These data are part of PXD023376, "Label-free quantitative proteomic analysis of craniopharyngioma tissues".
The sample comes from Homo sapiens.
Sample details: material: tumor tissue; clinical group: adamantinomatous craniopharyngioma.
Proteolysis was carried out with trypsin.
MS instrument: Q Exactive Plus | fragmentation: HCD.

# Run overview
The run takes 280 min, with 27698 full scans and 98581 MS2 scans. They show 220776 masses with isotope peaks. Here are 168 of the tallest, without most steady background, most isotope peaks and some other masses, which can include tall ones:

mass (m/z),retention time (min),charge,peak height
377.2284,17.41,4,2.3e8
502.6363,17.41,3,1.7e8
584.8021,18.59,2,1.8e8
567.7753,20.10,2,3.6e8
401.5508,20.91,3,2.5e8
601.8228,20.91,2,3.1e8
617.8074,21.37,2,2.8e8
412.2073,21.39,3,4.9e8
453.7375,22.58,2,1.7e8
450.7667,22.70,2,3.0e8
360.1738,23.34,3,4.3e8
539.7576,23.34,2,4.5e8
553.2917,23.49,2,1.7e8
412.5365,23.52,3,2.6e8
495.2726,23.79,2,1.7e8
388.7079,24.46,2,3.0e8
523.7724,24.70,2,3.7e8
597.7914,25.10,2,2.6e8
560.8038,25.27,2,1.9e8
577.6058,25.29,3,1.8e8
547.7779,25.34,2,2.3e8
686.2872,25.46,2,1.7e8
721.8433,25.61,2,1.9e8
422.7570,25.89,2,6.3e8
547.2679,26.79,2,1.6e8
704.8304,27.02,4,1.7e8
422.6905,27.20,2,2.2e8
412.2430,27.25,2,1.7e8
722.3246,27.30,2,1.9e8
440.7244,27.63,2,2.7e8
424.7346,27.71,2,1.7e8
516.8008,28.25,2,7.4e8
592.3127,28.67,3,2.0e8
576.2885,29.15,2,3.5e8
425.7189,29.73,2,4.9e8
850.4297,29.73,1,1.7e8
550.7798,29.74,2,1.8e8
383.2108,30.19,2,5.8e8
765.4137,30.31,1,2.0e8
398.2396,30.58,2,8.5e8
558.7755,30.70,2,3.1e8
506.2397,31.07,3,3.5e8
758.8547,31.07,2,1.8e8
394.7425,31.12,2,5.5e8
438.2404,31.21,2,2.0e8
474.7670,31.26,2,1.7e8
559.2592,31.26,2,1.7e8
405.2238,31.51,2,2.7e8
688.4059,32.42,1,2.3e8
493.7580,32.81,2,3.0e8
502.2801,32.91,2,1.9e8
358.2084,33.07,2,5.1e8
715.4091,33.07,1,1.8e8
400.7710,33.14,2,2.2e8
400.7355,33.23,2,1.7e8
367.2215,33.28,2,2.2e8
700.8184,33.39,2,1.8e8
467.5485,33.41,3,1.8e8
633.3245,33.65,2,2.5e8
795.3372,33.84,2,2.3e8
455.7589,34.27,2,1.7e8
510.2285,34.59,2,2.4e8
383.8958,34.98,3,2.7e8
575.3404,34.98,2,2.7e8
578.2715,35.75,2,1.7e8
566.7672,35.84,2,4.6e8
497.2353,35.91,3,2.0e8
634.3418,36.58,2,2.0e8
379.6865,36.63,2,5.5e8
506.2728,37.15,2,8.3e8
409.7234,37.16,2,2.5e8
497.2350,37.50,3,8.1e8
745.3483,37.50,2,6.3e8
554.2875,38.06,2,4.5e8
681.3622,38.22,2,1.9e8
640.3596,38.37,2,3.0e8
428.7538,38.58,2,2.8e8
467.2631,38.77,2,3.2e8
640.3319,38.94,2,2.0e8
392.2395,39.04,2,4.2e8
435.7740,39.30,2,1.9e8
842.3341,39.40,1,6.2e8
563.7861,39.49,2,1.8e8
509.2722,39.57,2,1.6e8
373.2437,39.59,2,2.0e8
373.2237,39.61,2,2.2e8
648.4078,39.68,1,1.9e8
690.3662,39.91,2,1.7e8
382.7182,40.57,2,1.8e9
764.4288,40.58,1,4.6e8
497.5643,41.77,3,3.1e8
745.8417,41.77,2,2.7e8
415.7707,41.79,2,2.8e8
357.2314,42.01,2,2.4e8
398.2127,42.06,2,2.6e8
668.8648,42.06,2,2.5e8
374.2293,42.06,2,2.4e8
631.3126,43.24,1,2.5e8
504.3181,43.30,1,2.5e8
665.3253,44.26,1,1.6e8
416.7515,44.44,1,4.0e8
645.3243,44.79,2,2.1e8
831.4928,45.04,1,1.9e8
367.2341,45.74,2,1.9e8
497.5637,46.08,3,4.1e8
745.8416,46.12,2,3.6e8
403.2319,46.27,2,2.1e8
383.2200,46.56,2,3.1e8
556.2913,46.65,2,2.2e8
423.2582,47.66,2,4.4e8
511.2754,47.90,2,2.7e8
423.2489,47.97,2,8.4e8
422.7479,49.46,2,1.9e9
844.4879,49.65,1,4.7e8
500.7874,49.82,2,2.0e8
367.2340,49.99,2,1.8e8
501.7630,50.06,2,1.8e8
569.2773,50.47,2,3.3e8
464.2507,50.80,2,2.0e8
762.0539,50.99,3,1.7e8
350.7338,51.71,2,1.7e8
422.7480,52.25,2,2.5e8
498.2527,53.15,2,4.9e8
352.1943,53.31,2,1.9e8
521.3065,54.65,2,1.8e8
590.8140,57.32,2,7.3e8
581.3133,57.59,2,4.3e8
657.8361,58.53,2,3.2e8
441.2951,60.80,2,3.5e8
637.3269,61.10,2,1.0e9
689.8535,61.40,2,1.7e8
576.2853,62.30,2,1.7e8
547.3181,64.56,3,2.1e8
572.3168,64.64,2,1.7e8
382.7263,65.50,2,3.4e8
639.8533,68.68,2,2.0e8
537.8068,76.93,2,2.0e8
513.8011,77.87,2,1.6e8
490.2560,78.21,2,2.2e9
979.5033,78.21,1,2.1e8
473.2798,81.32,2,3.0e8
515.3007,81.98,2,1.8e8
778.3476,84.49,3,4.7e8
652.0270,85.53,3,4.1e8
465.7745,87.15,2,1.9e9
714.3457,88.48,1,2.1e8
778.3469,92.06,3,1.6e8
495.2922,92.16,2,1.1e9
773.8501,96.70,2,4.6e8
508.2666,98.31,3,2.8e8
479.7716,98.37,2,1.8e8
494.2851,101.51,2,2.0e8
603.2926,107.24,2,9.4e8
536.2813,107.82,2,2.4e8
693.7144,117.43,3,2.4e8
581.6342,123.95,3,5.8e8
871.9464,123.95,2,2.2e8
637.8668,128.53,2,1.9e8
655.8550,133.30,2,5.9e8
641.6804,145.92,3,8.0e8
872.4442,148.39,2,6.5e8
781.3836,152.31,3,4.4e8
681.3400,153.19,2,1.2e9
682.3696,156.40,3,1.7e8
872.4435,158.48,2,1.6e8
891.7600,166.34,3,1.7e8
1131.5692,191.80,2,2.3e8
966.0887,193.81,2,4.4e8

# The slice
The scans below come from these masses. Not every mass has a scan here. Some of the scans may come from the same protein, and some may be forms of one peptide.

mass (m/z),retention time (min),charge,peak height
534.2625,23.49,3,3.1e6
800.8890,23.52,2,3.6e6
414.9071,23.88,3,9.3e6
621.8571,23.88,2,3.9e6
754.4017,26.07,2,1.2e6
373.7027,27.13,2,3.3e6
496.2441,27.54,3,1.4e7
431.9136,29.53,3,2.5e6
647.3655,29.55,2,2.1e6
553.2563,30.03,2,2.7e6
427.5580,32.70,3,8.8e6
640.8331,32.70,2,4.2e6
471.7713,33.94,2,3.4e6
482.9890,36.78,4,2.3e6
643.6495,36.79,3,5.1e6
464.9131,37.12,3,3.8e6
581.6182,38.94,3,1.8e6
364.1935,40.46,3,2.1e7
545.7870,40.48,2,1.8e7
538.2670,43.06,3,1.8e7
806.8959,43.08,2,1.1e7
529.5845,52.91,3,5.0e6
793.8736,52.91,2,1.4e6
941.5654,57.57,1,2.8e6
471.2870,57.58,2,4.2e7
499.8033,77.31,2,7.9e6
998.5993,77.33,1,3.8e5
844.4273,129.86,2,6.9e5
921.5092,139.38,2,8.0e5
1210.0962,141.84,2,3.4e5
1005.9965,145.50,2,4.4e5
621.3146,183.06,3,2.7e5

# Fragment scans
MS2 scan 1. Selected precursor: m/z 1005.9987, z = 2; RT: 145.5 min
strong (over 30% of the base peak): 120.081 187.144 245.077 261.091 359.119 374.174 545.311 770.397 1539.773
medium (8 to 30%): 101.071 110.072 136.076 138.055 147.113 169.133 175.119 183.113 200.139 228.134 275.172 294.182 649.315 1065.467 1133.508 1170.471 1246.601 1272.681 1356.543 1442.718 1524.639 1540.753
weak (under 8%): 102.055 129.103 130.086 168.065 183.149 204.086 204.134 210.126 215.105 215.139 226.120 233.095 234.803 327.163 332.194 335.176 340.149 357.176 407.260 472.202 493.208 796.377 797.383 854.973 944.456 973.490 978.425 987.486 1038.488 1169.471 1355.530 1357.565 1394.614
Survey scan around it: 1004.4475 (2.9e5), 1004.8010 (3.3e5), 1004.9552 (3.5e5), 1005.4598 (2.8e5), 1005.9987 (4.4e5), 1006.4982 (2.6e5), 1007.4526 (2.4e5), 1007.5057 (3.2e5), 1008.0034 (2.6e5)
Assigned peaks: y1 +K = 147.113 | y2 +Q = 275.172 | y8 = 973.490 | y9 +C[Carbamidomethyl] = 1133.508 | y10 +I = 1246.601 | y12 +PV = 1442.718 | y13 +P = 1539.773 | y13^2 = 770.397 | b2 +DE = 245.077 | b3 +N = 359.119 | b4 +L = 472.202 | b9 = 1038.488 | y1-18 = 129.103 | y1-17 = 130.086 | PPV internal = 294.182 | ENL internal = 357.176 | immonium Q = 101.071 | immonium E = 102.055
ID: DENLPPVIC[Carbamidomethyl]QDVENLQK
How sure: 99%
Likely co-fragmented peptide: MELLGC[Carbamidomethyl]ELSGC[Carbamidomethyl]SEPLGMK (2+), giving b2 = 261.091 | y3 = 335.176 | b3 = 374.174 | y5 = 545.311 | y10 = 1065.467 | y14 = 1524.639

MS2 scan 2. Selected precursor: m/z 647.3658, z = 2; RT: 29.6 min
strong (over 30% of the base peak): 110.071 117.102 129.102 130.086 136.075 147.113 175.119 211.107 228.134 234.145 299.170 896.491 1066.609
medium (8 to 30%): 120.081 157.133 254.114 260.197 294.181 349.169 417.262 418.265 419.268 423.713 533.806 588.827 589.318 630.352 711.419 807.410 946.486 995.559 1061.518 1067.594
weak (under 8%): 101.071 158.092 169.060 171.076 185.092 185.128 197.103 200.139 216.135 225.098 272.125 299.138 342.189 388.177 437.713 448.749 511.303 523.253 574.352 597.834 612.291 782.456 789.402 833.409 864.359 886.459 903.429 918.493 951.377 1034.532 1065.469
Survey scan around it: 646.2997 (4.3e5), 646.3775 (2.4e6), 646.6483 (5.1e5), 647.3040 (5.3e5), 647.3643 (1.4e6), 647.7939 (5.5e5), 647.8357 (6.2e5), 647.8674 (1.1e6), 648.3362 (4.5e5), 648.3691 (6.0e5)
Assigned peaks: y1 +K = 147.113 | y2 +L = 260.197 | y5 +SNI = 574.352 | y6 +H = 711.419 | y7 +A = 782.456 | y8 +N = 896.491 | y8^2 = 448.749 | y9 +V = 995.559 | y10 +A = 1066.609 | y10^2 = 533.806 | y11^2 +Q = 597.834 | b2 +VQ = 228.134 | b3 +A = 299.170 | b8 = 807.410 | b10 +NI = 1034.532 | y1-18 = 129.102 | y1-17 = 130.086 | y11-18^2 = 588.827 | y11-17^2 = 589.318 | b2-17 = 211.107 | b8-18 = 789.402 | b9-18 = 903.429 | a2 = 200.139 | HS-28 internal = 197.103 | HS internal = 225.098 | immonium Q = 101.071 | immonium H = 110.071
ID: VQAVNAHSNILK
How sure: 99%

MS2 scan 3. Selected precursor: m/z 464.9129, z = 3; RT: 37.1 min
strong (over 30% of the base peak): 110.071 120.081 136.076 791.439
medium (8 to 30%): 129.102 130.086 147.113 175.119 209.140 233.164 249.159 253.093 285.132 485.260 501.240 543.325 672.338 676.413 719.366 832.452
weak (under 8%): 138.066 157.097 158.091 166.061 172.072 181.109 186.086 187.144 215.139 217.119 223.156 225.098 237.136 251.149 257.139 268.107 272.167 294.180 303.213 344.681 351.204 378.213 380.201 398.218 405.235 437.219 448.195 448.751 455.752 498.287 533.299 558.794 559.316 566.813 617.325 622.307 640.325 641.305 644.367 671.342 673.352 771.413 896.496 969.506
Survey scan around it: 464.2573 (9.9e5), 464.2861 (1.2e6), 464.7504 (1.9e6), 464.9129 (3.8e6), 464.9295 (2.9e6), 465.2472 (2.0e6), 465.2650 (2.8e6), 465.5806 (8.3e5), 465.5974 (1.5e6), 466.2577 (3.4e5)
Assigned peaks: y1 +R = 175.119 | y2 +P = 272.167 | y4 +DN = 501.240 | y11^2 = 640.325 | b7 = 791.439 | y1-17 = 158.091
ID: IPLPPSWTDNPR
How sure: 90%

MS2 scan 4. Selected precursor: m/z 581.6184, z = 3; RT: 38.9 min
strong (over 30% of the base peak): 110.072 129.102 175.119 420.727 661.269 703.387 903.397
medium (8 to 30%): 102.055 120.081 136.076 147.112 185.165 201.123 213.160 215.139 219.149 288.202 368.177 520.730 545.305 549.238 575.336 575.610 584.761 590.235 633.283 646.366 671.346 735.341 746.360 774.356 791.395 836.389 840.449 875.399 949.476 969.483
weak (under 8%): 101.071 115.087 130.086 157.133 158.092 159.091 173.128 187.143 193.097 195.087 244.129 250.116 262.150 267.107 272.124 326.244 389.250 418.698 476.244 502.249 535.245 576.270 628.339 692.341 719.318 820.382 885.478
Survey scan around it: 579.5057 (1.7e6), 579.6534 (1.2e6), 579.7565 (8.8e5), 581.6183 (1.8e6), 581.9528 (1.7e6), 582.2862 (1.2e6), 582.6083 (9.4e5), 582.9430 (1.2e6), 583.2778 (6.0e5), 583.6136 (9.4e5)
Assigned peaks: y1 +R = 175.119 | y2 +L = 288.202 | y3 +T = 389.250 | y5 +AW = 646.366 | y6 +G = 703.387 | y7 +H = 840.449 | y7^2 = 420.727 | y8 +E = 969.483 | b4^2 = 267.107 | b5 +G = 590.235 | b6 +A = 661.269 | b7 +L = 774.356 | b8 +E = 903.397 | b9^2 +H = 520.730 | b10^2 +G = 549.238 | b11^2 +A = 584.761 | y1-17 = 158.092 | y8-18^2 = 476.244 | b13-18^2 = 719.318 | a7 = 746.360 | a8 = 875.399 | parent-18^3 = 575.610 | TL-28 internal = 187.143 | HG internal = 195.087 | TL internal = 215.139 | immonium E = 102.055 | immonium H = 110.072 | immonium W = 159.091
ID: RSEC[Carbamidomethyl]GALEHGAWTLR
How sure: 99%

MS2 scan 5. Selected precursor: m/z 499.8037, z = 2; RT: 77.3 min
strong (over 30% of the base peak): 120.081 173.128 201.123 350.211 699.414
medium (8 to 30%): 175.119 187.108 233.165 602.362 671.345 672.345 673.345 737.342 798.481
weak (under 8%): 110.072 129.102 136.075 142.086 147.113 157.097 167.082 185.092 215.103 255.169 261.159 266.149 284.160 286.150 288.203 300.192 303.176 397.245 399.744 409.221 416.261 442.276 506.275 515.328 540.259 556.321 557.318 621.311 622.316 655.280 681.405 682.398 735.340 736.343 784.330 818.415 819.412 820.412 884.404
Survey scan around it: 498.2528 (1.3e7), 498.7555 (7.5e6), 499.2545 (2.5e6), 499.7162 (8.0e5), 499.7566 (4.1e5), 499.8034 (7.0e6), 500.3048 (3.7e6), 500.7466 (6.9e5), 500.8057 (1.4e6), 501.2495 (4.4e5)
Assigned peaks: y1 +R = 175.119 | y2 +Q = 303.176 | y3 +L = 416.261 | y4 +V = 515.328 | y5 +S = 602.362 | y6 +P = 699.414 | y6^2 = 350.211 | y7 +V = 798.481 | y7^2 = 399.744 | b2 +SL = 201.123 | b3 +V = 300.192 | b4 +P = 397.245 | y2-17 = 286.150 | y6-18 = 681.405 | a2 = 173.128 | PS-28 internal = 157.097 | PS-18 internal = 167.082 | PS internal = 185.092 | SV internal = 187.108 | VPS-18 internal = 266.149 | VPS internal = 284.160
ID: SLVPSVLQR
How sure: 99%

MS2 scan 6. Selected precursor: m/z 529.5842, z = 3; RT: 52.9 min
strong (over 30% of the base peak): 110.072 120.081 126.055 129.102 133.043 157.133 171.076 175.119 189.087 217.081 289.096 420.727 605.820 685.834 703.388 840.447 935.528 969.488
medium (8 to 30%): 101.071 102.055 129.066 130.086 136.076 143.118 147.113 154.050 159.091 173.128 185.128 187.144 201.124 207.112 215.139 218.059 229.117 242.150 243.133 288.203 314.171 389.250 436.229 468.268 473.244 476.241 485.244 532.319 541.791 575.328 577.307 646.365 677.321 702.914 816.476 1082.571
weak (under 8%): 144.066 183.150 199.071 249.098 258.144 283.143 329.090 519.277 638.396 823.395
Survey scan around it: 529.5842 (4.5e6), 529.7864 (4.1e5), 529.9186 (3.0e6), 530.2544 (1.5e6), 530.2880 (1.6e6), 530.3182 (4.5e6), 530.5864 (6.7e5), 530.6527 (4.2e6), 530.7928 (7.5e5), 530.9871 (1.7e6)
Relative to scan 4, the neutral mass is about 156.10 Da lighter. The peaks in common include scan 4's y1, y2, y3, y5, y6, y7, y7^2 and y8.
Assigned peaks: y1 +R = 175.119 | y2 +L = 288.203 | y3 +T = 389.250 | y4 +W = 575.328 | y5 +A = 646.365 | y6 +G = 703.388 | y7 +H = 840.447 | y7^2 = 420.727 | y8 +E = 969.488 | y8^2 = 485.244 | y9 +L = 1082.571 | y9^2 = 541.791 | y10^2 +A = 577.307 | y11^2 +G = 605.820 | y12^2 +C[Carbamidomethyl] = 685.834 | b2 +SE = 217.081 | y8-18^2 = 476.241 | y12-17^2 = 677.321 | b2-18 = 199.071 | a2 = 189.087 | GA-28 internal = 101.071 | GA internal = 129.066 | AL-28 internal = 157.133 | AL internal = 185.128 | TL-28 internal = 187.144 | TL internal = 215.139 | C[Carbamidomethyl]G internal = 218.059 | GAL internal = 242.150 | LE internal = 243.133 | C[Carbamidomethyl]GA internal = 289.096 | ALE internal = 314.171 | immonium E = 102.055 | immonium H = 110.072 | immonium C(cam) = 133.043 | immonium W = 159.091
ID: SEC[Carbamidomethyl]GALEHGAWTLR
How sure: 99%

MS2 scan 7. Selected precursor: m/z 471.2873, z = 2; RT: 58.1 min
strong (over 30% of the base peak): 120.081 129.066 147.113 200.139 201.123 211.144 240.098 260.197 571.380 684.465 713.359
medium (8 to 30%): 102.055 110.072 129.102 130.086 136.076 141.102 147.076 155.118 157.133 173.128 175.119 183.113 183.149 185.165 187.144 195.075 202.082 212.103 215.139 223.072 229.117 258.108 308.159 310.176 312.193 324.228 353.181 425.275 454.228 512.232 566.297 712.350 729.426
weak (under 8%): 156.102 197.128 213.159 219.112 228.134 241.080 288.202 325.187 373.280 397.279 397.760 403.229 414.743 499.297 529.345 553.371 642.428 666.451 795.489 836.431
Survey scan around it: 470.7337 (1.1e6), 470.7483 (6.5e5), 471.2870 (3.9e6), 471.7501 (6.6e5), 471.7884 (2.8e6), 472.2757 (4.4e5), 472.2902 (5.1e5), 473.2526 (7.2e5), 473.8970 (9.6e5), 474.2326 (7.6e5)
Assigned peaks: y1 +K = 147.113 | y2 +I = 260.197 | y3 +L = 373.280 | y5 +TP = 571.380 | y6 +L = 684.465 | b2 +EQ = 258.108 | y1-18 = 129.102 | y1-17 = 130.086 | y5-18 = 553.371 | y6-18 = 666.451 | y7-18^2 = 397.760 | b2-18 = 240.098 | b2-17 = 241.080 | b3-18 = 353.181 | b4-18 = 454.228 | a1 = 102.055 | LTP internal = 312.193 | PLI internal = 324.228 | LTPL internal = 425.275
ID: EQLTPLIK
How sure: 85%
Alternative assignments: something else 15%

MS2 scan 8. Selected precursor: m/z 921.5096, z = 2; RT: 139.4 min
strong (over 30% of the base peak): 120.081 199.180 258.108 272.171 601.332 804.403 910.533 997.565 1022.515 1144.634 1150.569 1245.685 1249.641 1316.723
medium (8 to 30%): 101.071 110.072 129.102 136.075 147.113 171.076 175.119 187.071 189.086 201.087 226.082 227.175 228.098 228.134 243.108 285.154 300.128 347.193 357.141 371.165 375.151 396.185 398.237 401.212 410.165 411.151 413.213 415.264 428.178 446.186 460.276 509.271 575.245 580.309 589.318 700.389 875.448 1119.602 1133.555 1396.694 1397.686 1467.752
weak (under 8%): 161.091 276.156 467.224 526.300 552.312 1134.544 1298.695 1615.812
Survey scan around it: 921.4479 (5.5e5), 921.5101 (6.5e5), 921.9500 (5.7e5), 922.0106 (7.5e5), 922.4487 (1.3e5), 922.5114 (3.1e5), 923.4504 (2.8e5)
Assigned peaks: y1 +R = 175.119 | y2 +P = 272.171 | y3 +E = 401.212 | y5 +TV = 601.332 | y6 +V = 700.389 | y8 +PI = 910.533 | y9 +S = 997.565 | y10 +F = 1144.634 | y11 +T = 1245.685 | y12 +A = 1316.723 | y15 +GNQ = 1615.812 | b2 +LL = 227.175 | b4 +GN = 398.237 | b5 +Q = 526.300 | y12-18 = 1298.695 | b5-17 = 509.271 | b6-17 = 580.309 | a2 = 199.180 | NQ internal = 243.108 | LGN internal = 285.154 | GNQ internal = 300.128 | GNQA internal = 371.165 | LGNQ internal = 413.213 | immonium Q = 101.071 | immonium F = 120.081
ID: LLGNQATFSPIVTVEPR
How sure: 99%
Likely co-fragmented peptide: STGEAFVQFASQEIAEK (2+), giving y1 = 147.113 | b2 = 189.086 | y2 = 276.156 | y3 = 347.193 | b4 = 375.151 | b5 = 446.186 | y4 = 460.276 | y5 = 589.318 | y7 = 804.403 | y8 = 875.448 | y9 = 1022.515 | y10 = 1150.569 | y11 = 1249.641 | y13 = 1467.752

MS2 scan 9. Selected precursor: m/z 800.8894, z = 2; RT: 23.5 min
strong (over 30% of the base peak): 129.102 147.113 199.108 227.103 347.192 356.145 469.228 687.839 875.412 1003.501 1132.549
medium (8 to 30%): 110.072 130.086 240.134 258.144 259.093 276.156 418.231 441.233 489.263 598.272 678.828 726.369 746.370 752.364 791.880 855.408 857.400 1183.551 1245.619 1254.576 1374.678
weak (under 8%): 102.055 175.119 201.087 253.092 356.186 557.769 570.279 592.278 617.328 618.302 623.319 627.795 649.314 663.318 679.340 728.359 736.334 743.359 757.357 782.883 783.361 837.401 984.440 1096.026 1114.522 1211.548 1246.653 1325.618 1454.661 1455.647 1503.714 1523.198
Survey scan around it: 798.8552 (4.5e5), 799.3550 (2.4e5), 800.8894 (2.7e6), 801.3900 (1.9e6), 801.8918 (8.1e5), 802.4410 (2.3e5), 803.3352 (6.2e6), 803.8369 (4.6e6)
Assigned peaks: y1 +K = 147.113 | y2 +E = 276.156 | y3 +A = 347.192 | y4 +A = 418.231 | y5 +A = 489.263 | y6 +Q = 617.328 | y7 +E = 746.370 | y8 +E = 875.412 | y9 +K = 1003.501 | y10 +E = 1132.549 | y11 +I = 1245.619 | y11^2 = 623.319 | y12 +E = 1374.678 | y12^2 = 687.839 | y13 +E = 1503.714 | y13^2 = 752.364 | b2 +PE = 227.103 | b3 +E = 356.145 | b4 +I = 469.228 | b5 +E = 598.272 | b6 +K = 726.369 | b7 +E = 855.408 | b8 +E = 984.440 | b10 +QA = 1183.551 | b10^2 = 592.278 | b11 +A = 1254.576 | b11^2 = 627.795 | b12 +A = 1325.618 | b12^2 = 663.318 | b13 +E = 1454.661 | y1-18 = 129.102 | y1-17 = 130.086 | y2-18 = 258.144 | y7-18 = 728.359 | y8-18 = 857.400 | y10-18 = 1114.522 | y10-18^2 = 557.769 | y12-18^2 = 678.828 | y13-18^2 = 743.359 | b7-18 = 837.401 | a2 = 199.108 | a4 = 441.233 | a5 = 570.279 | parent-18^2 = 791.880 | AE internal = 201.087 | EE internal = 259.093 | immonium E = 102.055
ID: PEEIEKEEQAAAEK
How sure: 99%

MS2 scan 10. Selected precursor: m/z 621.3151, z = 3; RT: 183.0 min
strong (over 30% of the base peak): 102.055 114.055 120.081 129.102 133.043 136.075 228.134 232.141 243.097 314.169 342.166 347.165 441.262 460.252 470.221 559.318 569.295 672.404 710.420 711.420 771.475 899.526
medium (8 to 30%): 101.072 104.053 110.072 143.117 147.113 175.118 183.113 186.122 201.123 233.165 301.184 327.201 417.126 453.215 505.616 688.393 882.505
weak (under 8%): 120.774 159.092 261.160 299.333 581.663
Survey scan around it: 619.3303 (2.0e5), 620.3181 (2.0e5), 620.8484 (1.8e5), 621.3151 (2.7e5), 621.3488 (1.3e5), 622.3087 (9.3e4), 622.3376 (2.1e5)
Assigned peaks: nothing assigned
ID: unassigned

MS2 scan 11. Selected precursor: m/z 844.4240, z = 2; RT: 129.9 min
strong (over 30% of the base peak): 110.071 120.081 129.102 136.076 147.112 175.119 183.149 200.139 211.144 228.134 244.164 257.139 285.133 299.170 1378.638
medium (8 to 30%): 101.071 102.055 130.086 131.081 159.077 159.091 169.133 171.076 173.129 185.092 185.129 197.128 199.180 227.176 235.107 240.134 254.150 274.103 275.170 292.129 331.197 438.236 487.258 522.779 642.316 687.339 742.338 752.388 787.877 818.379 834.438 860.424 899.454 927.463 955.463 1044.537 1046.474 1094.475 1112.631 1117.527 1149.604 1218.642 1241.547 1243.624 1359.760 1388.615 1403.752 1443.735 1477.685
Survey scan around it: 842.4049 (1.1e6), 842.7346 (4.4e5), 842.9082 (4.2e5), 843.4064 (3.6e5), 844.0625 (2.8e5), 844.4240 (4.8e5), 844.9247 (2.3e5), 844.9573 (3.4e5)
Assigned peaks: y1 +K = 147.112 | y2 +Q = 275.170 | y7 = 687.339 | y8 +M = 818.379 | y11 +ADL = 1117.527 | y14 +GGF = 1378.638 | y16^2 +PV = 787.877 | b2 +LP = 211.144 | y1-18 = 129.102 | y1-17 = 130.086 | a2 = 183.149 | PVG internal = 254.150 | immonium Q = 101.071 | immonium F = 120.081
ID: LPVGGFADLMGSNGPQK
How sure: 99%

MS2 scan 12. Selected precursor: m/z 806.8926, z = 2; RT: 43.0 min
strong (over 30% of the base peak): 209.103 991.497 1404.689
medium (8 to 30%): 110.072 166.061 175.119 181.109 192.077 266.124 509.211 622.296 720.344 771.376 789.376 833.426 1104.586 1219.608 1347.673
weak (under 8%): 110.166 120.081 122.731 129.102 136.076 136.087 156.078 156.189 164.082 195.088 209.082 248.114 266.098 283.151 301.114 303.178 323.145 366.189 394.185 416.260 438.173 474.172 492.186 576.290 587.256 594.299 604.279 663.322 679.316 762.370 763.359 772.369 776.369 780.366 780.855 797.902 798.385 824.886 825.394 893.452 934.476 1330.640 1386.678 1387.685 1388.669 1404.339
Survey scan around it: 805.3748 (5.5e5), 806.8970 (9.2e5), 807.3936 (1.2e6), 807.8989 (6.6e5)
Assigned peaks: y1 +R = 175.119 | y2 +Q = 303.178 | y3 +L = 416.260 | y4 +C[Carbamidomethyl] = 576.290 | y5 +S = 663.322 | y6 +G = 720.344 | y7 +L = 833.426 | y8 +T = 934.476 | y9 +G = 991.497 | y10 +L = 1104.586 | y11 +D = 1219.608 | y12 +Q = 1347.673 | y13 +G = 1404.689 | y14^2 +H = 771.376 | b2 +AH = 209.103 | b3 +G = 266.124 | b4 +Q = 394.185 | b5 +D = 509.211 | b6 +L = 622.296 | b7 +G = 679.316 | b8 +T = 780.366 | b9 +L = 893.452 | y12-17 = 1330.640 | y13-18 = 1386.678 | y14-18^2 = 762.370 | b3-18 = 248.114 | b5-17 = 492.186 | b6-18 = 604.279 | a2 = 181.109 | a4 = 366.189 | a6 = 594.299 | parent-17^2 = 798.385 | HG internal = 195.088 | GQD internal = 301.114 | HGQ internal = 323.145 | HGQD internal = 438.173 | immonium H = 110.072
ID: AHGQDLGTLGSC[Carbamidomethyl]LQR
How sure: 90%

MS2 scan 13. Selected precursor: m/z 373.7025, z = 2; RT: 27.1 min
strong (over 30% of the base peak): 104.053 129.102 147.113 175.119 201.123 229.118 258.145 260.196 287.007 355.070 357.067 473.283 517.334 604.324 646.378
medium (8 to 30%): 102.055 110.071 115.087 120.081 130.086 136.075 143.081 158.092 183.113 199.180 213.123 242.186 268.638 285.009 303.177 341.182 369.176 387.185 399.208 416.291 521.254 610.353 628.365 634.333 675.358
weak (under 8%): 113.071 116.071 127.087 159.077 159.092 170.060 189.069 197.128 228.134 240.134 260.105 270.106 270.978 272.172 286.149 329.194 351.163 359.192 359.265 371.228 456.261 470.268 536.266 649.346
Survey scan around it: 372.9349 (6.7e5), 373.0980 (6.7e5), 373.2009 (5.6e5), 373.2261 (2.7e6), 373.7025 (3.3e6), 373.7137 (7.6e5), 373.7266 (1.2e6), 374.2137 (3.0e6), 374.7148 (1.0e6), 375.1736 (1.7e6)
Assigned peaks: y1 +R = 175.119 | y3 +GA = 303.177 | y5 +GL = 473.283 | y6 +M = 604.324 | y7 +A = 675.358 | b2 +AA = 143.081 | y1-17 = 158.092 | y3-17 = 286.149 | y5-17 = 456.261 | a2 = 115.087 | GLG internal = 228.134 | AMG internal = 260.105 | immonium M = 104.053
ID: AAMGLGAR
How sure: 80%
Alternative assignments: something else 20%

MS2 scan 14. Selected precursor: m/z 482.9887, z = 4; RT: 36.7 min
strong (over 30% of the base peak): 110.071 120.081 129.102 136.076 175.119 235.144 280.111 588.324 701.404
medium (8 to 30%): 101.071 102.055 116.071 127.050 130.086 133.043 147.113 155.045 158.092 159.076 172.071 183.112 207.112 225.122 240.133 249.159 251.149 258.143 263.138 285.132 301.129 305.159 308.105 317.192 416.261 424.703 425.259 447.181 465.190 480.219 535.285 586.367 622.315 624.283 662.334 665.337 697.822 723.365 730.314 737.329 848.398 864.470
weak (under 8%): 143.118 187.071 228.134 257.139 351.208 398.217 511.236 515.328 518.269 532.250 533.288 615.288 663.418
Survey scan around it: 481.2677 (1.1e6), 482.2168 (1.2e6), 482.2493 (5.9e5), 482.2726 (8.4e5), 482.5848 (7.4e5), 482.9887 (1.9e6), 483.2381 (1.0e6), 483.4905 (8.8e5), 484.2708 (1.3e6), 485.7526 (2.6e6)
Assigned peaks: y1 +K = 147.113 | y4 +EKE = 533.288 | y5 +E = 662.334 | y7 +GE = 848.398 | y7^2 = 424.703 | y9^2 +SQ = 532.250 | y11^2 +PS = 624.283 | y12^2 +F = 697.822 | y13^3 +H = 511.236 | b2 +GN = 172.071 | y1-18 = 129.102 | y1-17 = 130.086 | y2-18 = 258.143 | y8-17^2 = 480.219 | y11-18^2 = 615.288 | b2-17 = 155.045 | b5-17 = 518.269 | b6-17 = 665.337 | LHF internal = 398.217 | immonium Q = 101.071 | immonium E = 102.055 | immonium H = 110.071 | immonium F = 120.081
ID: GNLLHFPSSQGEEEKEK
How sure: 99%

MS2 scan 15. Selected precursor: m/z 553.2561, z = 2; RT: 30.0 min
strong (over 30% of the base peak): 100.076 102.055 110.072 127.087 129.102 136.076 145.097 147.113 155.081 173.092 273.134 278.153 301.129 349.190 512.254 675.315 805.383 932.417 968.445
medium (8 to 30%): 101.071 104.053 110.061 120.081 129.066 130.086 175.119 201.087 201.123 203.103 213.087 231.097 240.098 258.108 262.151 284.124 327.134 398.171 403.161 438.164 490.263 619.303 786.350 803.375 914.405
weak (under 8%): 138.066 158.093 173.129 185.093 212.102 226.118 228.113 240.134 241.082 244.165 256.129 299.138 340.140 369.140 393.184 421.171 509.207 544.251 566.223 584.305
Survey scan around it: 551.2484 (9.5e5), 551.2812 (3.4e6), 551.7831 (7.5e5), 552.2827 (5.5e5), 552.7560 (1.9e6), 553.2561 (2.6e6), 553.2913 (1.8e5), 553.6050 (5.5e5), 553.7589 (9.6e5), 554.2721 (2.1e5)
Assigned peaks: y1 +R = 175.119 | y2 +S = 262.151 | y4 +VE = 490.263 | y5 +E = 619.303 | y6 +W = 805.383 | y7 +Y = 968.445 | b2 +HY = 301.129 | y1-17 = 158.093 | a2 = 273.134 | parent-18^2 = 544.251 | immonium E = 102.055 | immonium H = 110.072 | immonium Y = 136.076
ID: HYWEVESR
How sure: 98%
Likely co-fragmented peptide: ATEQYYAMK (2+), giving y1 = 147.113 | b2 = 173.092 | y2 = 278.153 | y3 = 349.190 | y4 = 512.254 | y5 = 675.315 | y6 = 803.375 | y7 = 932.417

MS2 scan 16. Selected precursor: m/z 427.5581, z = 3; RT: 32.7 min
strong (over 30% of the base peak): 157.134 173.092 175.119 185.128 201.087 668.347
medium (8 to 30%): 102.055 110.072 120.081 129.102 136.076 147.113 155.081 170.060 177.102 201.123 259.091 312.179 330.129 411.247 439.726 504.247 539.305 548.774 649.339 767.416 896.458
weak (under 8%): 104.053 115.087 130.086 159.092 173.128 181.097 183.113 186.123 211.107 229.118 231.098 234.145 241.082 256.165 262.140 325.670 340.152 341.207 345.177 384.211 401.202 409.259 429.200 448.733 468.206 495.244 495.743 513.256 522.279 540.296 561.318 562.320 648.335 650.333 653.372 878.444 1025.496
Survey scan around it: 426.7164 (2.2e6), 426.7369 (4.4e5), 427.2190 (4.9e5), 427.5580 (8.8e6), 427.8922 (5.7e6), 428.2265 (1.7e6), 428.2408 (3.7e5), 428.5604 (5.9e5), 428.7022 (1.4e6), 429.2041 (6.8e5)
Assigned peaks: y1 +R = 175.119 | y2 +H = 312.179 | y3 +V = 411.247 | y4 +Q = 539.305 | y5 +E = 668.347 | y6 +V = 767.416 | y6^2 = 384.211 | y7 +E = 896.458 | y7^2 = 448.733 | y8 +E = 1025.496 | y8^2 = 513.256 | y9^2 +A = 548.774 | b2 +AL = 185.128 | b3 +A = 256.165 | y4-17 = 522.279 | y5-18 = 650.333 | y5-18^2 = 325.670 | y7-18 = 878.444 | y7-18^2 = 439.726 | y8-18^2 = 504.247 | a2 = 157.134 | AE-28 internal = 173.092 | AE internal = 201.087 | EV-28 internal = 201.123 | EV-18 internal = 211.107 | EV internal = 229.118 | EE-28 internal = 231.098 | EE-18 internal = 241.082 | EE internal = 259.091 | AEE internal = 330.129 | AEEV internal = 429.200 | immonium E = 102.055 | immonium H = 110.072
ID: ALAEEVEQVHR
How sure: 99%

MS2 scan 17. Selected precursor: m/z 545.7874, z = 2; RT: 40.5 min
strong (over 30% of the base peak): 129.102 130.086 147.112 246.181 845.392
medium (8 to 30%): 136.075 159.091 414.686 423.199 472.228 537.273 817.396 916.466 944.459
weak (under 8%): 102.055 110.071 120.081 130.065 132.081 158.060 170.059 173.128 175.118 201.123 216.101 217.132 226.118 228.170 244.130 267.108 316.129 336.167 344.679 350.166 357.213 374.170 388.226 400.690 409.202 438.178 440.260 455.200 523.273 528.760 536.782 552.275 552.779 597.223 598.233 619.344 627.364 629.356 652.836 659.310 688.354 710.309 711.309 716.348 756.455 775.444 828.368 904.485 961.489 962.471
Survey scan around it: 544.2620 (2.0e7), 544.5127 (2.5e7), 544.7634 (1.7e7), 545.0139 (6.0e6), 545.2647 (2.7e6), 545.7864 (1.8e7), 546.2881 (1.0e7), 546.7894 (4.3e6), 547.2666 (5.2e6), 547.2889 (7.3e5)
Assigned peaks: y1 +K = 147.112 | y2 +V = 246.181 | y5 +PFE = 619.344 | y6 +R = 775.444 | y6^2 = 388.226 | y7 +E = 904.485 | b2 +WE = 316.129 | b3 +R = 472.228 | b5 +PF = 716.348 | b6 +E = 845.392 | b6^2 = 423.199 | b7 +V = 944.459 | y1-18 = 129.102 | y1-17 = 130.086 | y2-18 = 228.170 | y3-18 = 357.213 | b3-17 = 455.200 | b5-17^2 = 350.166 | b6-17 = 828.368 | b6-17^2 = 414.686 | a5 = 688.354 | a6 = 817.396 | a7 = 916.466 | parent-18^2 = 536.782 | parent-17^2 = 537.273 | PFE internal = 374.170 | immonium E = 102.055 | immonium F = 120.081 | immonium W = 159.091
ID: WERPFEVK
How sure: 99%

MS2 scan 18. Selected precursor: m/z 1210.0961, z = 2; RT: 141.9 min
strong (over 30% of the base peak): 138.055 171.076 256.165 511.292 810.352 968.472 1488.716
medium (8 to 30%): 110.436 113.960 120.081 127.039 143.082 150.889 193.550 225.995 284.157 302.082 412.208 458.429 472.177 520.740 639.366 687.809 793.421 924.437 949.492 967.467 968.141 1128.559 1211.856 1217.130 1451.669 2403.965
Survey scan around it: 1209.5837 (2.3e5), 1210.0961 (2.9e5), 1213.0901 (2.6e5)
Assigned peaks: y8 = 949.492 | b8 = 968.472 | b12-17 = 1451.669 | immonium F = 120.081
ID: KTLFEDSFQQIMSFSPQDLR selected as M+2
How sure: 40%
Alternative assignments: something else 60%

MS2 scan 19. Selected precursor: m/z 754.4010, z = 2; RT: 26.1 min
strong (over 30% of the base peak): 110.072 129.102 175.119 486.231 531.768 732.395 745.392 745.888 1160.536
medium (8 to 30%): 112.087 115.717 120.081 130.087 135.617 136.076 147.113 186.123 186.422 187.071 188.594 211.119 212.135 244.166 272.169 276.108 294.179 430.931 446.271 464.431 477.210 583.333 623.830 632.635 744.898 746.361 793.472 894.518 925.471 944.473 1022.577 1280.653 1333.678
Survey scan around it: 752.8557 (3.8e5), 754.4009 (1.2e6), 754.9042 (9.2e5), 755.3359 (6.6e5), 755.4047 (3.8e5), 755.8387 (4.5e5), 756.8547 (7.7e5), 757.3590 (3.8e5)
Assigned peaks: y1 +R = 175.119 | y4 +IAS = 446.271 | y5 +H = 583.333 | y7 +PL = 793.472 | y8 +T = 894.518 | y9 +Q = 1022.577 | y11 +EE = 1280.653 | b4 = 486.231 | b8 = 925.471 | b9^2 +H = 531.768 | b11^2 +IA = 623.830 | b12 +S = 1333.678 | b2-17 = 211.119 | parent-18^2 = 745.392 | parent-17^2 = 745.888 | immonium H = 110.072 | immonium R-17 = 112.087
ID: AREEQTPLHIASR
How sure: 99%

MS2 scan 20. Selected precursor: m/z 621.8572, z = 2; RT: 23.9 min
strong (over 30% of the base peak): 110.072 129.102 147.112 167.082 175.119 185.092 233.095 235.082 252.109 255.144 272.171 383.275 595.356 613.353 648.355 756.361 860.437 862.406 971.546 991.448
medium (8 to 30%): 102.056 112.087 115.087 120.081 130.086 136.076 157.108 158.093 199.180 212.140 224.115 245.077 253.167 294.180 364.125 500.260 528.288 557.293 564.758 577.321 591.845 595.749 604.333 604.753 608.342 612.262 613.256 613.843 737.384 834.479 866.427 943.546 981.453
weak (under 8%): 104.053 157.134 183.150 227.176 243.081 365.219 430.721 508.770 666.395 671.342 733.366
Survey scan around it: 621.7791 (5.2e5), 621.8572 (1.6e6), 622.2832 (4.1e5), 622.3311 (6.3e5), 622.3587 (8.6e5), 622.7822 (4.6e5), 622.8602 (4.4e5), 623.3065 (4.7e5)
Assigned peaks: y1 +R = 175.119 | y2 +P = 272.171 | y5 +PAH = 577.321 | y6 +A = 648.355 | y8 +PD = 860.437 | y8^2 = 430.721 | y9^2 +R = 508.770 | b2 +LL = 227.176 | b3 +R = 383.275 | b5 +PD = 595.356 | b6 +A = 666.395 | b8 +PA = 834.479 | b9 +H = 971.546 | y1-18 = 157.108 | y1-17 = 158.093 | y2-17 = 255.144 | y9-17^2 = 500.260 | a2 = 199.180 | a9 = 943.546 | immonium H = 110.072 | immonium R-17 = 112.087
ID: LLRPDAPAHPR
How sure: 99%

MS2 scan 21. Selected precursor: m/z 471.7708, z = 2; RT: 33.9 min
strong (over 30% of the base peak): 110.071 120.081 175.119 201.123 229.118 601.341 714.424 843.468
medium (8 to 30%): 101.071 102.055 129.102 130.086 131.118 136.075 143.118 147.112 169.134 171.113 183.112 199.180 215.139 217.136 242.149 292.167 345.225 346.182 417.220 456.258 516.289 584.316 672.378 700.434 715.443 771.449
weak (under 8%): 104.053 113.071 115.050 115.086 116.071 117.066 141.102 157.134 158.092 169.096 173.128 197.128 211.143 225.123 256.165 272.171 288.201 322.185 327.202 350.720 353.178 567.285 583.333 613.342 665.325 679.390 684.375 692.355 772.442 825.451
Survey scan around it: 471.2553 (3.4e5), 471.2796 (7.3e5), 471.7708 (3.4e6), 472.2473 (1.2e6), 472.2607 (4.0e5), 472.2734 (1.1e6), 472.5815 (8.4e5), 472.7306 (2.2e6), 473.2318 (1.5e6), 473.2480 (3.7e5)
Assigned peaks: y1 +R = 175.119 | y2 +L = 288.201 | y3 +G = 345.225 | y5 +QQ = 601.341 | y6 +L = 714.424 | y7 +E = 843.468 | b2 +VE = 229.118 | y1-17 = 158.092 | y4-17 = 456.258 | y5-17 = 584.316 | y7-18 = 825.451 | a2 = 201.123 | GL-28 internal = 143.118 | GL internal = 171.113 | LQ internal = 242.149 | immonium Q = 101.071 | immonium E = 102.055
ID: VELQQGLR
How sure: 99%

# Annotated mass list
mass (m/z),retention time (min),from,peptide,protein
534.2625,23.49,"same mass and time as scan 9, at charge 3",PEEIEKEEQAAAEK,RPSA (or a close relative)
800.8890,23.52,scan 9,PEEIEKEEQAAAEK,RPSA (or a close relative)
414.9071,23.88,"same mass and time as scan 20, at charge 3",LLRPDAPAHPR,CFC1B (or a close relative)
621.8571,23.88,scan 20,LLRPDAPAHPR,CFC1B (or a close relative)
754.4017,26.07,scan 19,AREEQTPLHIASR,ANK2
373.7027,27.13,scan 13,AAMGLGAR (uncertain),"ILVBL, if the peptide is right"
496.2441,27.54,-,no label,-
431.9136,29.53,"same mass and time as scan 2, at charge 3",VQAVNAHSNILK,IMMT
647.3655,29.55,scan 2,VQAVNAHSNILK,IMMT
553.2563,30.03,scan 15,HYWEVESR,TRIM4
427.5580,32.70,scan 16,ALAEEVEQVHR,APOL2
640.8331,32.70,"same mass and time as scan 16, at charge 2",ALAEEVEQVHR,APOL2
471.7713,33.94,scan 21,VELQQGLR,MRPS27
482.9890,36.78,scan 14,GNLLHFPSSQGEEEKEK,TP53BP1
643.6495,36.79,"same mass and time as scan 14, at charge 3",GNLLHFPSSQGEEEKEK,TP53BP1
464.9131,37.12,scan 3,IPLPPSWTDNPR,ANK1
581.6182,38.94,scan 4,RSEC[Carbamidomethyl]GALEHGAWTLR,CFC1B (or a close relative)
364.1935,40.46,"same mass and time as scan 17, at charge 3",WERPFEVK,SERPINA1
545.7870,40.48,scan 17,WERPFEVK,SERPINA1
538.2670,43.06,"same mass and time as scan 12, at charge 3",AHGQDLGTLGSC[Carbamidomethyl]LQR,COL4A3
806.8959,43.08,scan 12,AHGQDLGTLGSC[Carbamidomethyl]LQR,COL4A3
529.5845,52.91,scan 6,SEC[Carbamidomethyl]GALEHGAWTLR,CFC1B (or a close relative)
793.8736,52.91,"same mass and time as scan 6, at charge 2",SEC[Carbamidomethyl]GALEHGAWTLR,CFC1B (or a close relative)
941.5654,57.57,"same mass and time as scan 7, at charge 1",EQLTPLIK,APOA2
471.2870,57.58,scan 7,EQLTPLIK,APOA2
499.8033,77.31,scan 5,SLVPSVLQR,CFC1B (or a close relative)
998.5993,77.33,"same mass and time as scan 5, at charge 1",SLVPSVLQR,CFC1B (or a close relative)
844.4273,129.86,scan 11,LPVGGFADLMGSNGPQK,ITCH
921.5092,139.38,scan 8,LLGNQATFSPIVTVEPR,ANK1
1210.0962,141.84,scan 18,KTLFEDSFQQIMSFSPQDLR selected as M+2 (only a guess),"ITCH, if the peptide is right"
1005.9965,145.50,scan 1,DENLPPVIC[Carbamidomethyl]QDVENLQK,NUP58
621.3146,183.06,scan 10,no label,-

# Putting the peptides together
- Scans 3 and 8: 2 peptides of Ankyrin-1 (ANK1, P16157). These scans cover residues 1121-1137 and 1149-1160 of its 1881 residues.
- Scans 4, 5, 6 and 20: 4 peptides of Cryptic family protein 1B (CFC1B, P0CG36). These scans cover residues 120-134 and 190-209 of its 223 residues. Each could also come from a close relative.